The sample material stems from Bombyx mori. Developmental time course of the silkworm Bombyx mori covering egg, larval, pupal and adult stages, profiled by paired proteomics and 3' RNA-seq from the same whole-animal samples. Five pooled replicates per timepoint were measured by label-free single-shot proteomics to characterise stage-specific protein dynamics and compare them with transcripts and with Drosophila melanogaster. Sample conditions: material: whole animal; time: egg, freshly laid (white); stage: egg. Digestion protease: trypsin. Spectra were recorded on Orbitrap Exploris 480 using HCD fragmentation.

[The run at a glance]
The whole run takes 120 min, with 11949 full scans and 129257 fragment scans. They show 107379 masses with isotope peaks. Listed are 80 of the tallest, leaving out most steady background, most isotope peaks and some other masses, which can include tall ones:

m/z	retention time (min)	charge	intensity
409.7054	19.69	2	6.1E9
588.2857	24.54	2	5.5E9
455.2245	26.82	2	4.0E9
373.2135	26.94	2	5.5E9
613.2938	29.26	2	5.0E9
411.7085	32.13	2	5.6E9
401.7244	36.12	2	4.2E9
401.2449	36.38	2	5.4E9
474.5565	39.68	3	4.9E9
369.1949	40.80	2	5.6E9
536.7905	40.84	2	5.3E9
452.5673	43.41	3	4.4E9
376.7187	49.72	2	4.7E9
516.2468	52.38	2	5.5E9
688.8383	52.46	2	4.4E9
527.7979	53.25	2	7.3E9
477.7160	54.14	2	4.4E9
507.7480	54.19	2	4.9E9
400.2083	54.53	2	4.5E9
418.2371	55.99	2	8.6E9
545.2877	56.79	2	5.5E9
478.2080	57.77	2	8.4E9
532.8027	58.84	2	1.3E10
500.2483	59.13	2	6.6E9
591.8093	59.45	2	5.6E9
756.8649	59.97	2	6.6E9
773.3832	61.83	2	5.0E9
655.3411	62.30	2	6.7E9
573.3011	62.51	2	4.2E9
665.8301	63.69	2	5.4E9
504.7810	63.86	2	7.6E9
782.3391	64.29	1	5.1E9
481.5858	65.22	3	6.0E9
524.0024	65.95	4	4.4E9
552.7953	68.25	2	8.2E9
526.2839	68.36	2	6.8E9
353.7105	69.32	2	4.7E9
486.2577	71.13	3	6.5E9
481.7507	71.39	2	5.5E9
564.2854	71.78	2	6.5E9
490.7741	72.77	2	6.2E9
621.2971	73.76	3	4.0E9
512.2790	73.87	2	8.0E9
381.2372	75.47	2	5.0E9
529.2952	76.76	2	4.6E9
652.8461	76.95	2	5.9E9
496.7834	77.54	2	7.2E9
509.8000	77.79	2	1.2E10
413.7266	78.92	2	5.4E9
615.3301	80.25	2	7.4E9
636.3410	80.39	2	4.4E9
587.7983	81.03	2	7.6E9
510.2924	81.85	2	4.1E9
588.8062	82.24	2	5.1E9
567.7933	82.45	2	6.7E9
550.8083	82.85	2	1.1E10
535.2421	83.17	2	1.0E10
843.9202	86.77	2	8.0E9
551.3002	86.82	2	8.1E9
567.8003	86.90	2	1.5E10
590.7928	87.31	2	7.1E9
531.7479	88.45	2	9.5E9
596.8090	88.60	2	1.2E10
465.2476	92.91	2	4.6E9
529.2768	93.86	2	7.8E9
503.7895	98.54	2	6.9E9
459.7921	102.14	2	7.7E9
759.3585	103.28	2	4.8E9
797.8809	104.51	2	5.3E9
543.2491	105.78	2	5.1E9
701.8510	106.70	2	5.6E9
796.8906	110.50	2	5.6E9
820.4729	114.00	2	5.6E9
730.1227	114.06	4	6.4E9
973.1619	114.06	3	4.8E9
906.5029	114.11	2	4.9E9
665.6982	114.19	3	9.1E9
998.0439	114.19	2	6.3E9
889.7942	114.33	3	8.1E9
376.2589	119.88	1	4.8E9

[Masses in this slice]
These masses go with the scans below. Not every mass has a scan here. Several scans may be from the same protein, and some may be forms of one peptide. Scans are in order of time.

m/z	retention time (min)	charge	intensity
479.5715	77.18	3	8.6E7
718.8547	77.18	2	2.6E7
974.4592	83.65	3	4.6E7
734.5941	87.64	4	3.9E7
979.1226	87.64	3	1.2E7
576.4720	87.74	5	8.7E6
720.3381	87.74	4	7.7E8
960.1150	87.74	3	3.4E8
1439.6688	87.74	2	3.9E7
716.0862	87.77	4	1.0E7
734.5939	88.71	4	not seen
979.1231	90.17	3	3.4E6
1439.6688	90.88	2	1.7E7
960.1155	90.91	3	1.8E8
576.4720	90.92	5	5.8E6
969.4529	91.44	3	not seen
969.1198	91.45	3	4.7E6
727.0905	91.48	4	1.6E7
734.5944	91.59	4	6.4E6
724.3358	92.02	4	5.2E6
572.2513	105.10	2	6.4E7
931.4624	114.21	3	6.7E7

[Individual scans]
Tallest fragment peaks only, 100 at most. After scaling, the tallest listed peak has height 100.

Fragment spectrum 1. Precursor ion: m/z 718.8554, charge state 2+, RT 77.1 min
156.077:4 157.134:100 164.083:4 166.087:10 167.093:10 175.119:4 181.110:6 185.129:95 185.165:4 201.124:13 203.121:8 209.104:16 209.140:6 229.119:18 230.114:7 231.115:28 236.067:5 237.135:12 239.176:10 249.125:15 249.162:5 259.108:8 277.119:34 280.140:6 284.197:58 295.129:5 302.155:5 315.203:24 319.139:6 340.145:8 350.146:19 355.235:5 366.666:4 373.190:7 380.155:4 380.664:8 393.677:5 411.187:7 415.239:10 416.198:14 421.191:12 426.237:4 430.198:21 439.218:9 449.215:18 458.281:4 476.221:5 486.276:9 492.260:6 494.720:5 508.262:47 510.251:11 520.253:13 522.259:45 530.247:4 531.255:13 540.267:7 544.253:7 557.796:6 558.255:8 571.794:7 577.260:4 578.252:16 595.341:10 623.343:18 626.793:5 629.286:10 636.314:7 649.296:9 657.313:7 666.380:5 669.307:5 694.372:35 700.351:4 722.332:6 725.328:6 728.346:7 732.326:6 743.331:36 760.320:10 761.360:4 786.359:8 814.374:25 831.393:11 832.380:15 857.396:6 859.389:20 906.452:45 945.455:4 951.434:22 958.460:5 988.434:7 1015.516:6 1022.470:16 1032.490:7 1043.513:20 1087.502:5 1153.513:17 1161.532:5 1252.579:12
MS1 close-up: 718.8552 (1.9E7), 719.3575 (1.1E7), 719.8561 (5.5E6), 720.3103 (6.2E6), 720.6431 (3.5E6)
Leading candidate: AIVMAHAPDHVEF (confidence 0.99)
Protein: Vitellogenin (VG, Q27309)
Interpreted peaks:
mz,ion
157.134,a2
185.129,b2
284.197,b3
522.259,b10(2+)
906.452,b9
743.331,y6
694.372,b7
277.119,y2-H2O
231.115,int. VM
814.374,y7
951.434,y8
1043.513,b10
350.146,int. PDH
229.119,int. VE
449.215,int. PDHV
1153.513,y10
209.104,int. AH
1022.470,y9
201.124,int. VE-CO
531.255,y4
1252.579,y11
237.135,int. HV
415.239,b4
166.087,y1
486.276,b5
203.121,int. VM-CO
340.145,int. MAH
636.314,b12(2+)
571.794,b11(2+)
280.140,int. AHA
209.140,int. HV-CO
725.328,y6-H2O
181.110,int. AH-CO
1015.516,a10
302.155,int. VMA
476.221,y8(2+)
295.129,y2
626.793,y11(2+)
666.380,a7
577.260,y10(2+)
458.281,a5

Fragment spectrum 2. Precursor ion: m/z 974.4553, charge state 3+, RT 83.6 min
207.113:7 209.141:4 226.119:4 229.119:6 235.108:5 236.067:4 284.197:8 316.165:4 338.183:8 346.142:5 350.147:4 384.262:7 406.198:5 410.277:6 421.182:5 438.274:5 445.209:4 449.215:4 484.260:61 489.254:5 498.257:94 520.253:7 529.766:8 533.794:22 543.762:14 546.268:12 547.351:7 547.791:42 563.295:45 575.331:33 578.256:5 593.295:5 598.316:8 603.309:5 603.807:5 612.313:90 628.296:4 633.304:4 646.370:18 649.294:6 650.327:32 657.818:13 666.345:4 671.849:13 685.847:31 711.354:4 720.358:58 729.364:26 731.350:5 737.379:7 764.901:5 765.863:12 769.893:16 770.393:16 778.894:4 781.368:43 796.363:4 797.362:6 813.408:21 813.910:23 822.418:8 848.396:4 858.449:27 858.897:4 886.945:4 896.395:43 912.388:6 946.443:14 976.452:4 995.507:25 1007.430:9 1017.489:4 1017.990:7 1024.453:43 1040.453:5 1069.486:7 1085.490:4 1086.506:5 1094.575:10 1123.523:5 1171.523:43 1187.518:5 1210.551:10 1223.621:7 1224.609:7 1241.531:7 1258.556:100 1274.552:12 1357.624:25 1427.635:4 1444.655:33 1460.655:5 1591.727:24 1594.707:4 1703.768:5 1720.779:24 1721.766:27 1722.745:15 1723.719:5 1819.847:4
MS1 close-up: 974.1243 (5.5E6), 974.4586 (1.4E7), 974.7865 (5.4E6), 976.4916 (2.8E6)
Leading candidate: [Carbamyl]-AIVMAHAPDH[Oxidation]VEFSVSFQDMSPQYR (confidence 0.65); [Carbamyl]-AIVMAHAP[Oxidation]DHVEFSVSFQDMSPQYR (confidence 0.20)
These differ only in where the modification sits.
Protein: Vitellogenin (VG, Q27309)
Interpreted peaks, assuming the first:
mz,ion
1258.556,y10
563.295,y4
896.395,y7
781.368,y6
1171.523,y9
1024.453,y8
1444.655,y12
650.327,y5
1357.624,y11
1720.779,y14
1591.727,y13
546.268,y4-NH3
1007.430,y8-NH3
338.183,y2
1241.531,y10-NH3
737.379,b7
421.182,int. HAPD
449.215,y3-NH3
796.363,y13(2+)
1819.847,y15
666.345,b6
633.304,y5-NH3
1427.635,y12-NH3

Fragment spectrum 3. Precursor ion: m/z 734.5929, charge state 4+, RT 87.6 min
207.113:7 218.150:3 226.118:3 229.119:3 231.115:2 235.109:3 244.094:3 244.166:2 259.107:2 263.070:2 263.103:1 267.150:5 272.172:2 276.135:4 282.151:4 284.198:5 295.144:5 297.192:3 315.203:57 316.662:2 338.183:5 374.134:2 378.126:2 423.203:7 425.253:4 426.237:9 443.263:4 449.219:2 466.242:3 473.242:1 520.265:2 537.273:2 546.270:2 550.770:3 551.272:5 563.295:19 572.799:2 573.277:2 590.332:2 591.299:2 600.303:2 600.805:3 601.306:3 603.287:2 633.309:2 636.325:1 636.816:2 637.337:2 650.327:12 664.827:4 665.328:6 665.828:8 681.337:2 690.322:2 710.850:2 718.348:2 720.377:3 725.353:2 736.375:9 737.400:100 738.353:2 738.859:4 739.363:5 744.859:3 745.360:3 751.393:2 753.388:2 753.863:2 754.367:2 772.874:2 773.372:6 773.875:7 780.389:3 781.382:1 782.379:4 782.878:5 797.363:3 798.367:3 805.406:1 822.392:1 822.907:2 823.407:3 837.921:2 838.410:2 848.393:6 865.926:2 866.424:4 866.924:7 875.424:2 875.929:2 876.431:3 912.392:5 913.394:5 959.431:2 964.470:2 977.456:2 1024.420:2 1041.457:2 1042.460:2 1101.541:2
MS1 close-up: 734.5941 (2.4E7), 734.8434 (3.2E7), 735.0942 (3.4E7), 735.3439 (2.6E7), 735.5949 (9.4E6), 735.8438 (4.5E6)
Leading candidate: AIVMAH[Carbamidomethyl]APDHVEFSVSFQDM[Oxidation]SPQYR (confidence 0.50); AIVM[Carbamidomethyl]AHAPDHVEFSVSFQDM[Oxidation]SPQYR (confidence 0.10)
These differ only in where the modification sits.
Protein: Vitellogenin (VG, Q27309), if the peptide is right
Interpreted peaks, assuming the first:
mz,ion
563.295,y4
650.327,y5
848.393,y7-CH4SO
284.198,b3
913.394,y7 iso1
338.183,y2
912.392,y7
282.151,y4(2+)
664.827,b12(2+)
601.306,b11(2+) iso2
466.242,y3
797.363,y6
550.770,b10(2+)
600.805,b11(2+) iso1
751.393,b7
600.303,b11(2+)
449.219,y3-NH3
591.299,b11-H2O(2+)
865.926,b16-H2O(2+)
772.874,b14-H2O(2+)
316.662,y5-H2O(2+)
546.270,y4-NH3

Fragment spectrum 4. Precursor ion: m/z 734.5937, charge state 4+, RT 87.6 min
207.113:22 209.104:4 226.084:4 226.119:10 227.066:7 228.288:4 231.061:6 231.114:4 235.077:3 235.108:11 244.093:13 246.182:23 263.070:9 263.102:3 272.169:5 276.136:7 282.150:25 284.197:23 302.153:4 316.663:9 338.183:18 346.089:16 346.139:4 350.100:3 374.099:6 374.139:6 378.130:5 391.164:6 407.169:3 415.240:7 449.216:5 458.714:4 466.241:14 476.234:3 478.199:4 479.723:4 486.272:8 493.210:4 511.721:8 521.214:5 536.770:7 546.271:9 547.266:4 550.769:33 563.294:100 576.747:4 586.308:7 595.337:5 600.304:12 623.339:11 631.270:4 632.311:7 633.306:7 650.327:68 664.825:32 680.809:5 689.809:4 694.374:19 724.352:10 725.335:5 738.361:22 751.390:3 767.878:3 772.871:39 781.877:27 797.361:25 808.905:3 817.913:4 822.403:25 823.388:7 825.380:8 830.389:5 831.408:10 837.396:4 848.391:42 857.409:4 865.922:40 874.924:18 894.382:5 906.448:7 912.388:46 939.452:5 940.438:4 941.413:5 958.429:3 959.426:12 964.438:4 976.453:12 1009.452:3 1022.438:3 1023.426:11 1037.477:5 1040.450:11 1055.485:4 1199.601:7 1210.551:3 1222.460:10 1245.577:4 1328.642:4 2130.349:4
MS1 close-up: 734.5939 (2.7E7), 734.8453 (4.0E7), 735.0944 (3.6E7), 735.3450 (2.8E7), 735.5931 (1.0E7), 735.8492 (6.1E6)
Relative to scan 1, this peptide measures about 1498.65 Da heavier. Recurring here: that scan's b3, b4, b5, b7 and b9.
Leading candidate: AIVMAHAPDH[Carbamidomethyl]VEFSVSFQDM[Oxidation]SPQYR (confidence 0.90)
Protein: Vitellogenin (VG, Q27309)
Interpreted peaks:
mz,ion
563.294,y4
650.327,y5
912.388,y7
848.391,y7-CH4SO
865.922,b16-H2O(2+)
772.871,b14-H2O(2+)
550.769,b10(2+)
664.825,b12(2+)
781.877,b14(2+)
822.403,b15-H2O(2+)
282.150,y4(2+)
797.361,y6
284.197,b3
738.361,b13(2+)
207.113,int. FS-CO
694.374,b7
338.183,y2
874.924,b16(2+)
466.241,y3
244.093,int. QD
976.453,y8-CH4SO
600.304,b11(2+)
623.339,b6
1040.450,y8
235.108,int. FS
1023.426,y8-NH3
226.119,int. PQ
831.408,b15(2+)
316.663,y5-H2O(2+)
263.070,int. DM[Oxidation]
546.271,y4-NH3
511.721,y8-H2O(2+)
486.272,b5
632.311,y5-H2O
276.136,int. FQ
906.448,b9
1199.601,b11
415.240,b4
633.306,y5-NH3
391.164,int. FQD
939.452,b17-H2O(2+)
894.382,y7-H2O
449.216,y3-NH3
595.337,a6
1328.642,b12
231.114,int. VM
209.104,int. AH
302.153,int. VMA
407.169,int. PDH[Carbamidomethyl]
350.100,int. DM[Oxidation]S
235.077,int. M[Oxidation]S
1022.438,y8-H2O
1210.551,y10-CH4SO

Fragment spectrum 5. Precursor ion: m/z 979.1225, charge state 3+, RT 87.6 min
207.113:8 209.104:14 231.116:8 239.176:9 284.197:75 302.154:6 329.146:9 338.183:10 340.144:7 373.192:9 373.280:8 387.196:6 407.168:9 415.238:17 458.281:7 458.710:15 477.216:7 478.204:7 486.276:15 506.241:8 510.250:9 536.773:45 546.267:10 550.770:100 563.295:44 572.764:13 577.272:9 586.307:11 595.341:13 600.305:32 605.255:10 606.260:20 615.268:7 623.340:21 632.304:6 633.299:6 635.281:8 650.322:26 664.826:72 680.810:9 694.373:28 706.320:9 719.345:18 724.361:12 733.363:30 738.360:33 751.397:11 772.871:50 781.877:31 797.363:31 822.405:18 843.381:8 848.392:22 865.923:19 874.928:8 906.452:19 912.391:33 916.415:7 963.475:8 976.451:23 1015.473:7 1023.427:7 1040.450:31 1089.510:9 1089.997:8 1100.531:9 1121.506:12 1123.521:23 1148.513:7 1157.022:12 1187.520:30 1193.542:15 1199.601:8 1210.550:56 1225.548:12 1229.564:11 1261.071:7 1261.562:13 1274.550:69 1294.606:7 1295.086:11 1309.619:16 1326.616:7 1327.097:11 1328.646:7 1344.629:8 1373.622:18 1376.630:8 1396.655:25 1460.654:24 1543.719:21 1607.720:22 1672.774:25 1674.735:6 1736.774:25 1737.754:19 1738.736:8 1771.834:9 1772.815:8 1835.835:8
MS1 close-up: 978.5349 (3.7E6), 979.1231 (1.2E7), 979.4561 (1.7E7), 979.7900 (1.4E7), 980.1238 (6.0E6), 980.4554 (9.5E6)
The same neutral mass as scan 4, at another charge and at about the same time. The peaks in common include that scan's b14(2+), b16(2+), y2, y4, y5, y6, y7 and y8.
Leading candidate: AIVMAHAPDH[Carbamidomethyl]VEFSVSFQDM[Oxidation]SPQYR (confidence 0.70)
Protein: Vitellogenin (VG, Q27309), if the peptide is right
Interpreted peaks:
mz,ion
550.770,b10(2+)
284.197,b3
664.826,b12(2+)
1274.550,y10
1210.550,y10-CH4SO
772.871,b14-H2O(2+)
563.295,y4
912.391,y7
738.360,b13(2+)
600.305,b11(2+)
781.877,b14(2+)
1040.450,y8
797.363,y6
1187.520,y9
733.363,y6-CH4SO
694.373,b7
650.322,y5
1736.774,y14
1396.655,y12-CH4SO
1672.774,y14-CH4SO
1460.654,y12
976.451,y8-CH4SO
1123.521,y9-CH4SO
848.392,y7-CH4SO
1607.720,y13
623.340,b6
1543.719,y13-CH4SO
865.923,b16-H2O(2+)
906.452,b9
822.405,b15-H2O(2+)
1373.622,y11
415.238,b4
1309.619,y11-CH4SO
486.276,b5
1193.542,y20-CH4SO(2+)
209.104,int. AH
1261.562,y21(2+) iso1
595.341,a6
1225.548,y20(2+)
1121.506,y18(2+)
1157.022,y19(2+)
546.267,y4-NH3
338.183,y2
407.168,int. PDH[Carbamidomethyl]
1771.834,y15-CH4SO
1100.531,b10
231.116,int. VM
1199.601,b11
1835.835,y15
874.928,b16(2+)
506.241,int. PDH[Carbamidomethyl]V
635.281,int. PDH[Carbamidomethyl]VE
340.144,int. MAH
478.204,int. APDH[Carbamidomethyl]
1023.427,y8-NH3
1261.071,y21(2+)
1148.513,y19-NH3(2+)
458.281,a5
1328.646,b12
302.154,int. VMA
633.299,y5-NH3

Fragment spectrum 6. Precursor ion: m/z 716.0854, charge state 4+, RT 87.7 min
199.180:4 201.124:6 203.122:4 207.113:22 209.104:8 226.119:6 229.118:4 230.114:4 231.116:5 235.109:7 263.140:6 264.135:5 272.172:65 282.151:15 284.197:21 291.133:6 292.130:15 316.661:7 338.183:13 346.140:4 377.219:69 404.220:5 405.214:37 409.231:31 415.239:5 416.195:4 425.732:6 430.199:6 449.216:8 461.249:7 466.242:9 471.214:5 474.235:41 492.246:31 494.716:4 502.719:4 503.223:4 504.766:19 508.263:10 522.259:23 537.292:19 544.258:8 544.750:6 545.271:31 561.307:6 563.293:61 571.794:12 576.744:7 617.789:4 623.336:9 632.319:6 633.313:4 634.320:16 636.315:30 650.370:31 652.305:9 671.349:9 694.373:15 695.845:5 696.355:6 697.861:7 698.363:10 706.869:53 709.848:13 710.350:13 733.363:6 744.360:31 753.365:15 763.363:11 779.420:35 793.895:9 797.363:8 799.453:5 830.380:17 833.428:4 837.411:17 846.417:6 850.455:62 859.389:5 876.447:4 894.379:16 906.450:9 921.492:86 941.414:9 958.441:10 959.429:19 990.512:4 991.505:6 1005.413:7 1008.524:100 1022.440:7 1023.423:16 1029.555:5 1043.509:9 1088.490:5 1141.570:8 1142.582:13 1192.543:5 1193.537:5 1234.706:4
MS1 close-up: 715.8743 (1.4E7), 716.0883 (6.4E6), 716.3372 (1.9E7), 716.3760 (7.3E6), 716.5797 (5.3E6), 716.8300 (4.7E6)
Relative to scan 4, this peptide measures about 74.03 Da lighter. The peaks in common include that scan's b6, b7, b9, y2, y3, y4, y4(2+) and y6.
Leading candidate: AIVMAHAPDHVEFSVSFQ[Ammonia-loss]DM[Oxidation]SPQYR (confidence 0.75)
Protein: Vitellogenin (VG, Q27309), if the peptide is right
Interpreted peaks:
mz,ion
563.293,y4
744.360,b14-H2O(2+)
636.315,b12(2+)
522.259,b10(2+)
284.197,b3
959.429,y8-CH4SO
837.411,b16-H2O(2+)
894.379,y7-H2O
1023.423,y8
753.365,b14(2+)
282.151,y4(2+)
694.373,b7
710.350,b13(2+) iso1
709.848,b13(2+)
338.183,y2
1142.582,b11
571.794,b11(2+)
466.242,y3
1043.509,b10
793.895,b15-H2O(2+)
906.450,b9
623.336,b6
449.216,y3-NH3
797.363,y6
316.661,y5-H2O(2+)
1005.413,y8-H2O
576.744,y9-H2O(2+)
632.319,y5-H2O
846.417,b16(2+)
733.363,y6-CH4SO
415.239,b4
346.140,int. SFQ[Ammonia-loss]

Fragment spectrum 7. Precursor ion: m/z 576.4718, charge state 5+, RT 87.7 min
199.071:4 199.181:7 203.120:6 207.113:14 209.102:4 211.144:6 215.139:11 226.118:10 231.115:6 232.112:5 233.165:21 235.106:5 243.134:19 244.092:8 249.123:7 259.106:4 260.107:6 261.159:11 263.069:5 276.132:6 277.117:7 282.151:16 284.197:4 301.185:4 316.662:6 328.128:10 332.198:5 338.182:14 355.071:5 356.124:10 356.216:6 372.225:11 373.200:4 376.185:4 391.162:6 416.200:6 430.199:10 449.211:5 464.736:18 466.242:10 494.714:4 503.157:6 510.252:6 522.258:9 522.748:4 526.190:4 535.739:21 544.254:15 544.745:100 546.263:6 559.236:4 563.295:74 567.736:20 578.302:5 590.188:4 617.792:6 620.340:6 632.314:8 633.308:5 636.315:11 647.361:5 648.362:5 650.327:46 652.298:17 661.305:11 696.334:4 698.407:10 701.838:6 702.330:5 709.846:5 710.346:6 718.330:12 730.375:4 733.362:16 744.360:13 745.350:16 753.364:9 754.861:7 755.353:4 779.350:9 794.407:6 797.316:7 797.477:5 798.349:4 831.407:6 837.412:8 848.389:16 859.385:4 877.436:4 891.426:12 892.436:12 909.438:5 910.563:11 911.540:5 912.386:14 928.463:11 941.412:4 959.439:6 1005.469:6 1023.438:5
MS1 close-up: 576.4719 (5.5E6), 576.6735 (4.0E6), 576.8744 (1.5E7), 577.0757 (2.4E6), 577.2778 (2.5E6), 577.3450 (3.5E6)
Compared with scan 4, the neutral mass is about 57.02 Da lighter. Recurring here: that scan's b3, y2, y3, y4, y4(2+), y5 and y7. Shifted by that mass, divided by the ion's charge: that scan's b10(2+) to 522.258, b12(2+) to 636.315, b13(2+) to 709.846, b14(2+) to 753.364.
Leading candidate: AIVMAHAPDHVEFSVSFQDM[Oxidation]SPQYR (confidence 0.90)
Protein: Vitellogenin (VG, Q27309)
Interpreted peaks:
mz,ion
563.295,y4
650.327,y5
848.389,y7-CH4SO
733.362,y6-CH4SO
282.151,y4(2+)
912.386,y7
338.182,y2
744.360,b14-H2O(2+)
636.315,b12(2+)
466.242,y3
779.350,y6-H2O
753.364,b14(2+)
522.258,b10(2+)
837.412,b16-H2O(2+)
632.314,y5-H2O
316.662,y5-H2O(2+)
710.346,b13(2+) iso1
391.162,int. FQD
546.263,y4-NH3
709.846,b13(2+)
449.211,y3-NH3
376.185,int. VEF
284.197,b3
798.349,y20(3+)

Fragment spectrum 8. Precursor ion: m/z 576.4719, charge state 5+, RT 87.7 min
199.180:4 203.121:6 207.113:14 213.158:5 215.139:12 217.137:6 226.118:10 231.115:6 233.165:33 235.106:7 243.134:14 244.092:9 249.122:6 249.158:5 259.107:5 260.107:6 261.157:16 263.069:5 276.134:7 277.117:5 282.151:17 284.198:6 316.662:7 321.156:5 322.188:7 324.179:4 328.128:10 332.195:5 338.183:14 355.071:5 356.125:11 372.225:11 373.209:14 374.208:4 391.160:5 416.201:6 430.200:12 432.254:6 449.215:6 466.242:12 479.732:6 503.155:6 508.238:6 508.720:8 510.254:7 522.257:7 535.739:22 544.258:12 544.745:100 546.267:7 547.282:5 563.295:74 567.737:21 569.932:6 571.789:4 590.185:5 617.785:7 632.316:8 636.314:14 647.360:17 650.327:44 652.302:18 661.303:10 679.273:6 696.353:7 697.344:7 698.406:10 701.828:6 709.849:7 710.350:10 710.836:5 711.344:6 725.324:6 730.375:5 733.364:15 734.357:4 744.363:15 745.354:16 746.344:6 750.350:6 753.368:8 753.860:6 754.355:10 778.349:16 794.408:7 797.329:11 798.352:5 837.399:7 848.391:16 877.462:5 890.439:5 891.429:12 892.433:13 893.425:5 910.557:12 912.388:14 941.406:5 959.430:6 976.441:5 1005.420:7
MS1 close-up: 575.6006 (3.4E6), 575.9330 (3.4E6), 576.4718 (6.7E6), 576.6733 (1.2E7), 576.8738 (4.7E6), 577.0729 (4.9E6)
The same precursor as scan 7 and at about the same time. The peaks in common include that scan's b14(2+), y2, y3, y4, y4(2+), y5, y7 and y20(3+).
Leading candidate: AIVMAHAPDHVEFSVSFQDM[Oxidation]SPQYR (confidence 0.99)
Protein: Vitellogenin (VG, Q27309)
Interpreted peaks:
mz,ion
563.295,y4
650.327,y5
282.151,y4(2+)
848.391,y7-CH4SO
733.364,y6-CH4SO
744.363,b14-H2O(2+)
338.183,y2
912.388,y7
636.314,b12(2+)
466.242,y3
710.350,b13(2+) iso1
632.316,y5-H2O
753.368,b14(2+)
522.257,b10(2+)
709.849,b13(2+)
546.267,y4-NH3
316.662,y5-H2O(2+)
284.198,b3
725.324,int. PDHVEF
449.215,y3-NH3
321.156,y2-NH3
391.160,int. FQD
798.352,y20(3+)
571.789,b11(2+)

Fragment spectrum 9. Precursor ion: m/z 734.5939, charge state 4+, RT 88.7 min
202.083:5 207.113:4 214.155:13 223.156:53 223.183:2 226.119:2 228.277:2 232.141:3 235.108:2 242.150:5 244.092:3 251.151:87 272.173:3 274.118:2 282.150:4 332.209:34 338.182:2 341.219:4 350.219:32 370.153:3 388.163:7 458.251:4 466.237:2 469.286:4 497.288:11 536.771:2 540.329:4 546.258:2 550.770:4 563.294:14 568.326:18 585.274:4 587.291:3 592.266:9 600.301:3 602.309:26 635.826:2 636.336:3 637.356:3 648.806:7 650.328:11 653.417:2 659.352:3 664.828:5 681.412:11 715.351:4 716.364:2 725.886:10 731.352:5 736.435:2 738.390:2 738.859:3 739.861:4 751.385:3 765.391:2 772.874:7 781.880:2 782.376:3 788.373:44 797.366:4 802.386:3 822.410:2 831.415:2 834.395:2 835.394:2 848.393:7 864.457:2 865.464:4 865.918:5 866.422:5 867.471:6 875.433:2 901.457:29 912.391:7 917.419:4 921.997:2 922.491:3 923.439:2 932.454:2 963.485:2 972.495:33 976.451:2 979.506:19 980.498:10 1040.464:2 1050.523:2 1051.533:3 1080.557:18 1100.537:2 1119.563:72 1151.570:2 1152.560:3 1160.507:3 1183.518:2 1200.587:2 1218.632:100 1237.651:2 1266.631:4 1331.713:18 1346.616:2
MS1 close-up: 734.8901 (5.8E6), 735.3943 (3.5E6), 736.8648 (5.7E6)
Leading candidate: [Carbamidomethyl]-AIVMAHAPDHVEFSVSFQDM[Oxidation]SPQYR (confidence 0.35)
Protein: Vitellogenin (VG, Q27309), if the peptide is right
Interpreted peaks:
mz,ion
563.294,y4
214.155,a2
650.328,y5
912.391,y7
848.393,y7-CH4SO
772.874,b14-H2O(2+)
866.422,b16-H2O(2+) iso1
242.150,b2
664.828,b12(2+)
865.918,b16-H2O(2+)
550.770,b10(2+)
282.150,y4(2+)
341.219,b3
797.366,y6
600.301,b11(2+)
751.385,b7
782.376,b14(2+) iso1
822.410,b15-H2O(2+)
338.182,y2
781.880,b14(2+)
976.451,y8-CH4SO
831.415,b15(2+)
466.237,y3
1100.537,b10
1040.464,y8
963.485,b9
546.258,y4-NH3

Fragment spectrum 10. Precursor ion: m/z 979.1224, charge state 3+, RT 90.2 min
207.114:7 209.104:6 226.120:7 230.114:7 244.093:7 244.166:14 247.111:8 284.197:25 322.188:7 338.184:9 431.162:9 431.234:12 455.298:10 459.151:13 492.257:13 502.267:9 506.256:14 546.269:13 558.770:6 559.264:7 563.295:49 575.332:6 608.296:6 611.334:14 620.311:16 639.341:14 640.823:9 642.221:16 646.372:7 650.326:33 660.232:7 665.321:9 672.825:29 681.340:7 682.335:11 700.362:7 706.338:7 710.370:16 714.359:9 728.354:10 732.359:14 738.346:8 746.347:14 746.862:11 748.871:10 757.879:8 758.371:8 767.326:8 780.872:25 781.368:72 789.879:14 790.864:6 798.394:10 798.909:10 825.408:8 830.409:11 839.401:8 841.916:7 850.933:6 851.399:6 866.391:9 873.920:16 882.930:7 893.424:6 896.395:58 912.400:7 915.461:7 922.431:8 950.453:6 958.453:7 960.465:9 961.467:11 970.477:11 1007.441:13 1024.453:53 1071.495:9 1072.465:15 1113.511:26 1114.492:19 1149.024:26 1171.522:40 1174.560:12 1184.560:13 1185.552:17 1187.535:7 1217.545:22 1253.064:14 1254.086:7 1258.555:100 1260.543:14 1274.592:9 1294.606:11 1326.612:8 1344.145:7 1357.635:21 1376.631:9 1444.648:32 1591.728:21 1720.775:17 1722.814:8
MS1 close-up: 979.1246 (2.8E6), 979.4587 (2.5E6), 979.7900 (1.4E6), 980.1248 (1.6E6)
The same neutral mass as scan 4, at another charge, but 3 min later. A modification may sit on another residue here, which would move the fragments between the two sites. The peaks in common include that scan's b3, y2, y4 and y5.
Leading candidate: AIVM[Oxidation]AHAPDH[Carbamidomethyl]VEFSVSFQDMSPQYR (confidence 0.80); AIVM[Oxidation]AHAPD[Carbamidomethyl]HVEFSVSFQDMSPQYR (confidence 0.05)
These differ only in where the modification sits.
Protein: Vitellogenin (VG, Q27309)
Interpreted peaks, assuming the first:
mz,ion
1258.555,y10
781.368,y6
896.395,y7
1024.453,y8
563.295,y4
1171.522,y9
650.326,y5
1444.648,y12
672.825,b12(2+)
1149.024,y19(2+)
1113.511,y18(2+)
284.197,b3
780.872,b14-H2O(2+)
1217.545,y20(2+)
1357.635,y11
1591.728,y13
1720.775,y14
710.370,b7
873.920,b16-H2O(2+)
746.347,b13(2+)
1253.064,y21(2+)
789.879,b14(2+)
1007.441,y16(2+)
546.269,y4-NH3
431.234,b4
830.409,b15-H2O(2+)
431.162,int. DMSP
502.267,b5
338.184,y2
247.111,int. VM[Oxidation]
922.431,b9
839.401,b15(2+)
1326.612,b12-H2O
244.093,int. QD
226.120,int. PQ
882.930,b16(2+)
646.372,b7-CH4SO
608.296,b11(2+)
209.104,int. AH
558.770,b10(2+)
575.332,b6-CH4SO

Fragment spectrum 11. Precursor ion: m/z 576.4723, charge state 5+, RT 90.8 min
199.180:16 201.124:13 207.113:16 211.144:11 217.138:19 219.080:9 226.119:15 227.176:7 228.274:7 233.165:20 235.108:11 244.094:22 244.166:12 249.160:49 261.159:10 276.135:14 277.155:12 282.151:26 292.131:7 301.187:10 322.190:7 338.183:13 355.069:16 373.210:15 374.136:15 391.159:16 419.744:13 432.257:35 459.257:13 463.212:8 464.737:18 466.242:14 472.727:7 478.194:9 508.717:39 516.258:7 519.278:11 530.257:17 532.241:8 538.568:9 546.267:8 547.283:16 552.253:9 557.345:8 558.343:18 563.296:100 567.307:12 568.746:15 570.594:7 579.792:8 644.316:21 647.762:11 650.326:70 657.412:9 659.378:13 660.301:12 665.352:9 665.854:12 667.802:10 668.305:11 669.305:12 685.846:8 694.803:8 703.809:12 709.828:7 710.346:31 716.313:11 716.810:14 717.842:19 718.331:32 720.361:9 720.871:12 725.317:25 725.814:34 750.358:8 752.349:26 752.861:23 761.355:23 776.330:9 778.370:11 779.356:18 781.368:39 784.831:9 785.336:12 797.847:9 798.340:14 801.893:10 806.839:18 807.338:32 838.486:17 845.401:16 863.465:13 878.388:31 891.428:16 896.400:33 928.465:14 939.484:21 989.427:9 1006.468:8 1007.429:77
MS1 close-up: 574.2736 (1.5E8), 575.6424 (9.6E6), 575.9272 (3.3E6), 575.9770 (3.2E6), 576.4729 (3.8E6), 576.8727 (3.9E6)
The same precursor as scan 8, but 3 min later. A modification may sit on another residue here, which would move the fragments between the two sites. Shared peaks include that scan's y2, y3, y4, y4(2+) and y5.
Leading candidate: AIVM[Oxidation]AHAPDHVEFSVSFQDMSPQYR (confidence 0.90)
Protein: Vitellogenin (VG, Q27309)
Interpreted peaks:
mz,ion
563.296,y4
1007.429,y8-NH3
650.326,y5
781.368,y6
896.400,y7
878.388,y7-H2O
282.151,y4(2+)
761.355,b14(2+)
644.316,b12(2+)
717.842,b13(2+)
530.257,b10(2+)
845.401,b16-H2O(2+)
391.159,int. FQD
466.242,y3
338.183,y2
801.893,b15-H2O(2+)
478.194,int. SFQD
579.792,b11(2+)
546.267,y4-NH3

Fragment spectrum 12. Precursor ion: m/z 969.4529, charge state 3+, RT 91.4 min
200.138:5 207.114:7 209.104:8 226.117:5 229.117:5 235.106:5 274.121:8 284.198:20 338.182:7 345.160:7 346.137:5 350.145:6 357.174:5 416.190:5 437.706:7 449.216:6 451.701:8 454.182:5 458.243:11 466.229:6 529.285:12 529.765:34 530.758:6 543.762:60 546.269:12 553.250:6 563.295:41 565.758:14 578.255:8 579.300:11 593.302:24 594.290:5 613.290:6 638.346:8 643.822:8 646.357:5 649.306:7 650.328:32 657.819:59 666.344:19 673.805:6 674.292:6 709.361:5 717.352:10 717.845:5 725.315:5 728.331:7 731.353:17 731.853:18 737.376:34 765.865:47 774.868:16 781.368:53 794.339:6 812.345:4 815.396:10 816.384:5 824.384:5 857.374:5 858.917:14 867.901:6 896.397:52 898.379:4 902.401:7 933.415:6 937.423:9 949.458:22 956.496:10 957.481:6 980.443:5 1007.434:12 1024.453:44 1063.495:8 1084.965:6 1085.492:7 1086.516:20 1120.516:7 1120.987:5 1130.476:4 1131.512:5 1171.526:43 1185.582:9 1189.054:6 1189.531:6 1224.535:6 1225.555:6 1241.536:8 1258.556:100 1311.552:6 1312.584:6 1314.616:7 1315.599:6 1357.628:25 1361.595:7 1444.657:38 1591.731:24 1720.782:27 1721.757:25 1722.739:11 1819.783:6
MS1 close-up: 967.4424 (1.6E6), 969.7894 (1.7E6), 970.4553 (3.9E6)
Leading candidate: unknown

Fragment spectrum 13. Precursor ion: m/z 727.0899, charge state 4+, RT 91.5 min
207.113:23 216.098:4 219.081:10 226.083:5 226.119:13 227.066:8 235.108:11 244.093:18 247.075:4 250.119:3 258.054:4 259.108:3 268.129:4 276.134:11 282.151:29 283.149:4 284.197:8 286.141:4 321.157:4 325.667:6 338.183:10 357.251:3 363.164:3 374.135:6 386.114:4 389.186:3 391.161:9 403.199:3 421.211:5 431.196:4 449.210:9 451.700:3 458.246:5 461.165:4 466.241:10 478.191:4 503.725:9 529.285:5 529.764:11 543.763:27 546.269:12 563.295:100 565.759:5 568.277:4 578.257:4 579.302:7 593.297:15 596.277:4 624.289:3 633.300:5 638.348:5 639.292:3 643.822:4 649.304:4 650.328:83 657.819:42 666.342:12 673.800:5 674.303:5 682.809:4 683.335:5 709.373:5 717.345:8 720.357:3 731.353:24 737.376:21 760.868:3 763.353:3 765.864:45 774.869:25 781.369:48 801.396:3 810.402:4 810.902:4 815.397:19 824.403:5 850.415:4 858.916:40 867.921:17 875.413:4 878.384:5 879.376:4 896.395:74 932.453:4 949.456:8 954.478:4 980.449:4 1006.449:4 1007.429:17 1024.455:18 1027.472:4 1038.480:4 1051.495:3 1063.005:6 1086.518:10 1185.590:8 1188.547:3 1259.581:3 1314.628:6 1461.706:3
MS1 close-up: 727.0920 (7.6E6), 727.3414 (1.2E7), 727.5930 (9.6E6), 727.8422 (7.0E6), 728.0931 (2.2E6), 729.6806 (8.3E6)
Leading candidate: [Carbamyl]-AIVMAHAPDHVEFSVSFQDMSPQYR (confidence 0.35)
Protein: Vitellogenin (VG, Q27309), if the peptide is right
Interpreted peaks:
mz,ion
563.295,y4
650.328,y5
896.395,y7
781.369,y6
765.864,b14-H2O(2+)
657.819,b12(2+)
858.916,b16-H2O(2+)
282.151,y4(2+)
543.763,b10(2+)
774.869,b14(2+)
731.353,b13(2+)
207.113,int. FS-CO
737.376,b7
815.397,b15-H2O(2+)
1024.455,y8
244.093,int. QD
867.921,b16(2+)
1007.429,y8-NH3
593.297,b11(2+)
226.119,int. PQ
546.269,y4-NH3
666.342,b6
235.108,int. FS
276.134,int. FQ
338.183,y2
466.241,y3
1086.518,b10
219.081,int. MS
503.725,y8-H2O(2+)
391.161,int. FQD
949.456,b9
1185.590,b11
1063.005,b19(2+)
325.667,y5(2+)
1314.628,b12
529.285,b5
824.403,b15(2+)
878.384,y7-H2O
421.211,int. FSVS
458.246,b4
633.300,y5-NH3
638.348,a6
578.257,int. PDHVE
216.098,int. QD-CO
1006.449,y8-H2O
879.376,y7-NH3
932.453,b17-H2O(2+)
478.191,int. SFQD
321.157,y2-NH3
247.075,int. DM
1461.706,b13
763.353,y6-H2O
389.186,int. PQY

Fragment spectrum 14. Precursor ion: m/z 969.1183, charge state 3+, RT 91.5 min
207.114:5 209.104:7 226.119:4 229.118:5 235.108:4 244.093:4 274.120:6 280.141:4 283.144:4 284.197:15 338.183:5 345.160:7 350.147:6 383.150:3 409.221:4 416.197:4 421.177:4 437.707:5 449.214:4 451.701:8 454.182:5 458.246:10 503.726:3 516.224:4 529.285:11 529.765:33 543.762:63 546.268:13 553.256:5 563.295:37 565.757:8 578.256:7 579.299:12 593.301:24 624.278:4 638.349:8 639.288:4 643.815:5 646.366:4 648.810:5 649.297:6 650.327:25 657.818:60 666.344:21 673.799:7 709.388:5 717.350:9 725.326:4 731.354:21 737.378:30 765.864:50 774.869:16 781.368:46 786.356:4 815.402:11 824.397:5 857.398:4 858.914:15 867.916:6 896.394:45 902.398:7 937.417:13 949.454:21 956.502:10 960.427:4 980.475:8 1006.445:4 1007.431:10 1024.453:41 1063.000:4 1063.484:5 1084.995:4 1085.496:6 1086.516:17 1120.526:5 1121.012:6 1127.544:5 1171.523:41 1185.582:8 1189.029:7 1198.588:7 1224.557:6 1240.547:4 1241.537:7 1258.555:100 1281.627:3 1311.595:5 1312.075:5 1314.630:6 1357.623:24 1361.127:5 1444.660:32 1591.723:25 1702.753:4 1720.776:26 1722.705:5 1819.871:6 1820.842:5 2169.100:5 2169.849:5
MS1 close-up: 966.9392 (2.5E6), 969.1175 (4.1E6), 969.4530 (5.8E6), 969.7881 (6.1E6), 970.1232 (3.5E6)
Leading candidate: unidentified

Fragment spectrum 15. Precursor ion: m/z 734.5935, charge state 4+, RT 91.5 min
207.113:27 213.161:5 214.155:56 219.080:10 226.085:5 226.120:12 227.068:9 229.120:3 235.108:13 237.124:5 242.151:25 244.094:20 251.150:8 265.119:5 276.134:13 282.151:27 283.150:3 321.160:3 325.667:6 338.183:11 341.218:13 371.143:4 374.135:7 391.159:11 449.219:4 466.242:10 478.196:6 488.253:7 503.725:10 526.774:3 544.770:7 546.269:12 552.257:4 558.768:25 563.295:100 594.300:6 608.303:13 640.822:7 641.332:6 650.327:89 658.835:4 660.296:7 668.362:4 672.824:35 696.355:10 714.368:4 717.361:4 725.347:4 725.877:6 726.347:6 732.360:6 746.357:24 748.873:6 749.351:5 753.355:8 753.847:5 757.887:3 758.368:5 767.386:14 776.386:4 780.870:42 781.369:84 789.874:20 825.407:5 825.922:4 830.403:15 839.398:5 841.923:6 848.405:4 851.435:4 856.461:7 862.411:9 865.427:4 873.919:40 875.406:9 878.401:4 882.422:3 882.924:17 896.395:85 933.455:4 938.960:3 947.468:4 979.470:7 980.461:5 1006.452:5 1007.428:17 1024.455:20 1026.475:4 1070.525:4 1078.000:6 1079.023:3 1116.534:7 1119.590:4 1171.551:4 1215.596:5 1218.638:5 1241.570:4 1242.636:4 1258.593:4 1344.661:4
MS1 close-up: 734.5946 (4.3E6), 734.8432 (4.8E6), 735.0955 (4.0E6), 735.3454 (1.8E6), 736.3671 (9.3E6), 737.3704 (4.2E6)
The same precursor as scan 4, but 4 min later. A modification may sit on another residue here, which would move the fragments between the two sites. Recurring here: scan 4's y2, y3, y4, y4(2+) and y5.
Leading candidate: [Carbamidomethyl]-AIVM[Oxidation]AHAPDHVEFSVSFQDMSPQYR (confidence 0.70)
Protein: Vitellogenin (VG, Q27309), if the peptide is right
Interpreted peaks:
mz,ion
563.295,y4
650.327,y5
896.395,y7
781.369,y6
214.155,a2
780.870,b14-H2O(2+)
873.919,b16-H2O(2+)
672.824,b12(2+)
207.113,int. FS-CO
282.151,y4(2+)
242.151,b2
558.768,b10(2+)
746.357,b13(2+)
244.094,int. QD
1024.455,y8
789.874,b14(2+)
1007.428,y8-NH3
882.924,b16(2+)
830.403,b15-H2O(2+)
767.386,b7
235.108,int. FS
276.134,int. FQ
608.303,b11(2+)
341.218,b3
226.120,int. PQ
546.269,y4-NH3
338.183,y2
391.159,int. FQD
503.725,y8-H2O(2+)
466.242,y3
219.080,int. M[Oxidation]A
696.355,b6
979.470,b9
488.253,b4
1116.534,b10
325.667,y5(2+)
478.196,int. SFQD
1078.000,b19(2+)
1215.596,b11
1006.452,y8-H2O
213.161,int. IV
449.219,y3-NH3
321.160,y2-NH3
229.120,int. VE

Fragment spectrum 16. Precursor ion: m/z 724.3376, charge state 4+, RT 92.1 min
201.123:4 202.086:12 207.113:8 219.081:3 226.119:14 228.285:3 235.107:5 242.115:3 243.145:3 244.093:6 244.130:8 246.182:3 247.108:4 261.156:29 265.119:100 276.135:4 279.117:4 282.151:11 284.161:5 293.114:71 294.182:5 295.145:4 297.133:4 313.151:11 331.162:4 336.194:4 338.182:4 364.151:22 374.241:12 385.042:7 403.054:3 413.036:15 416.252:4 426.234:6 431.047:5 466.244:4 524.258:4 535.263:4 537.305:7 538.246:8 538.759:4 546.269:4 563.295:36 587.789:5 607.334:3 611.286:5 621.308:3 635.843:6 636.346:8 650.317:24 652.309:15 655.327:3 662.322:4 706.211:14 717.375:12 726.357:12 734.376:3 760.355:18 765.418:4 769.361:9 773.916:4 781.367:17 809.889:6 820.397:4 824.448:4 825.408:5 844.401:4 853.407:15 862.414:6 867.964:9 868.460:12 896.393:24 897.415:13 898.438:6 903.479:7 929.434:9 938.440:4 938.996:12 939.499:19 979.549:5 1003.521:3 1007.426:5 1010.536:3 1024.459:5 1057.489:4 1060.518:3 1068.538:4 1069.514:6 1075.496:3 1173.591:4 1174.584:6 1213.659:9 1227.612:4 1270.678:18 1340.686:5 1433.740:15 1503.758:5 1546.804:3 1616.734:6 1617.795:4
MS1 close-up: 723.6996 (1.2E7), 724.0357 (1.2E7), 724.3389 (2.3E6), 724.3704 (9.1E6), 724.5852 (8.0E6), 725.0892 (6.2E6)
Relative to scan 11, this peptide measures about 16.00 Da heavier. The peaks in common include scan 11's y2, y3, y4, y4(2+), y5, y6 and y7. Shifted by that mass, divided by the ion's charge: scan 11's b10(2+) to 538.246, b11(2+) to 587.789, b12(2+) to 652.309, b14(2+) to 769.361.
Leading candidate: AIVM[Oxidation]AH[Oxidation]APDHVEFSVSFQDMSPQYR (confidence 0.60)
Protein: Vitellogenin (VG, Q27309), if the peptide is right
Interpreted peaks:
mz,ion
563.295,y4
896.393,y7
650.317,y5
364.151,int. EFS
760.355,b14-H2O(2+)
781.367,y6
652.309,b12(2+)
853.407,b16-H2O(2+)
726.357,b7
313.151,int. SPQ
282.151,y4(2+)
769.361,b14(2+)
538.246,b10(2+)
809.889,b15-H2O(2+)
1174.584,b11
862.414,b16(2+)
587.789,b11(2+)
1007.426,y8-NH3
1024.459,y8
546.269,b15(3+)
338.182,y2
1057.489,b19(2+)
938.440,b9
466.244,y3
655.327,b6
1075.496,b10

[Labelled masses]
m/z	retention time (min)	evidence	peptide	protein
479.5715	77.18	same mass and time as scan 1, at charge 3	AIVMAHAPDHVEF	VG
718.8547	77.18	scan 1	AIVMAHAPDHVEF	VG
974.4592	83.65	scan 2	[Carbamyl]-AIVMAHAPDH[Oxidation]VEFSVSFQDMSPQYR (site uncertain)	VG
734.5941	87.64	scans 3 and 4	AIVMAHAPDH[Carbamidomethyl]VEFSVSFQDM[Oxidation]SPQYR	VG
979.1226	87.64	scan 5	AIVMAHAPDH[Carbamidomethyl]VEFSVSFQDM[Oxidation]SPQYR (uncertain)	VG, if the peptide is right
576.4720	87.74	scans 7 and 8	AIVMAHAPDHVEFSVSFQDM[Oxidation]SPQYR	VG
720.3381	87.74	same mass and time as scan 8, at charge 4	AIVMAHAPDHVEFSVSFQDM[Oxidation]SPQYR	VG
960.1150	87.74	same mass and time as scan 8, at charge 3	AIVMAHAPDHVEFSVSFQDM[Oxidation]SPQYR	VG
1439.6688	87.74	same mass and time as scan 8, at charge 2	AIVMAHAPDHVEFSVSFQDM[Oxidation]SPQYR	VG
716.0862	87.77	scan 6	AIVMAHAPDHVEFSVSFQ[Ammonia-loss]DM[Oxidation]SPQYR (uncertain)	VG, if the peptide is right
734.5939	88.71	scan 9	[Carbamidomethyl]-AIVMAHAPDHVEFSVSFQDM[Oxidation]SPQYR (only a guess)	VG, if the peptide is right
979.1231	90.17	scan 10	AIVM[Oxidation]AHAPDH[Carbamidomethyl]VEFSVSFQDMSPQYR (site uncertain)	VG
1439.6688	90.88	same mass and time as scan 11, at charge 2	AIVM[Oxidation]AHAPDHVEFSVSFQDMSPQYR	VG
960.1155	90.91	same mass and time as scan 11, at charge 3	AIVM[Oxidation]AHAPDHVEFSVSFQDMSPQYR	VG
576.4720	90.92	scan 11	AIVM[Oxidation]AHAPDHVEFSVSFQDMSPQYR	VG
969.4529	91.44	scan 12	unlabelled	-
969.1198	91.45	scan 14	unlabelled	-
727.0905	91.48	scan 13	[Carbamyl]-AIVMAHAPDHVEFSVSFQDMSPQYR (only a guess)	VG, if the peptide is right
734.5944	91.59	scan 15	[Carbamidomethyl]-AIVM[Oxidation]AHAPDHVEFSVSFQDMSPQYR (uncertain)	VG, if the peptide is right
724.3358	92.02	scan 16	AIVM[Oxidation]AH[Oxidation]APDHVEFSVSFQDMSPQYR (uncertain)	VG, if the peptide is right
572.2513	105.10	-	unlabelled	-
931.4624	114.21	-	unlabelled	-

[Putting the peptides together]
- Scans 1, 2, 4, 7, 8, 10 and 11: 2 peptides of Vitellogenin (VG, Q27309). These scans cover residues 1332-1356 of its 1782 residues. Scans 3, 5, 6, 9, 13, 15 and 16 may belong here too.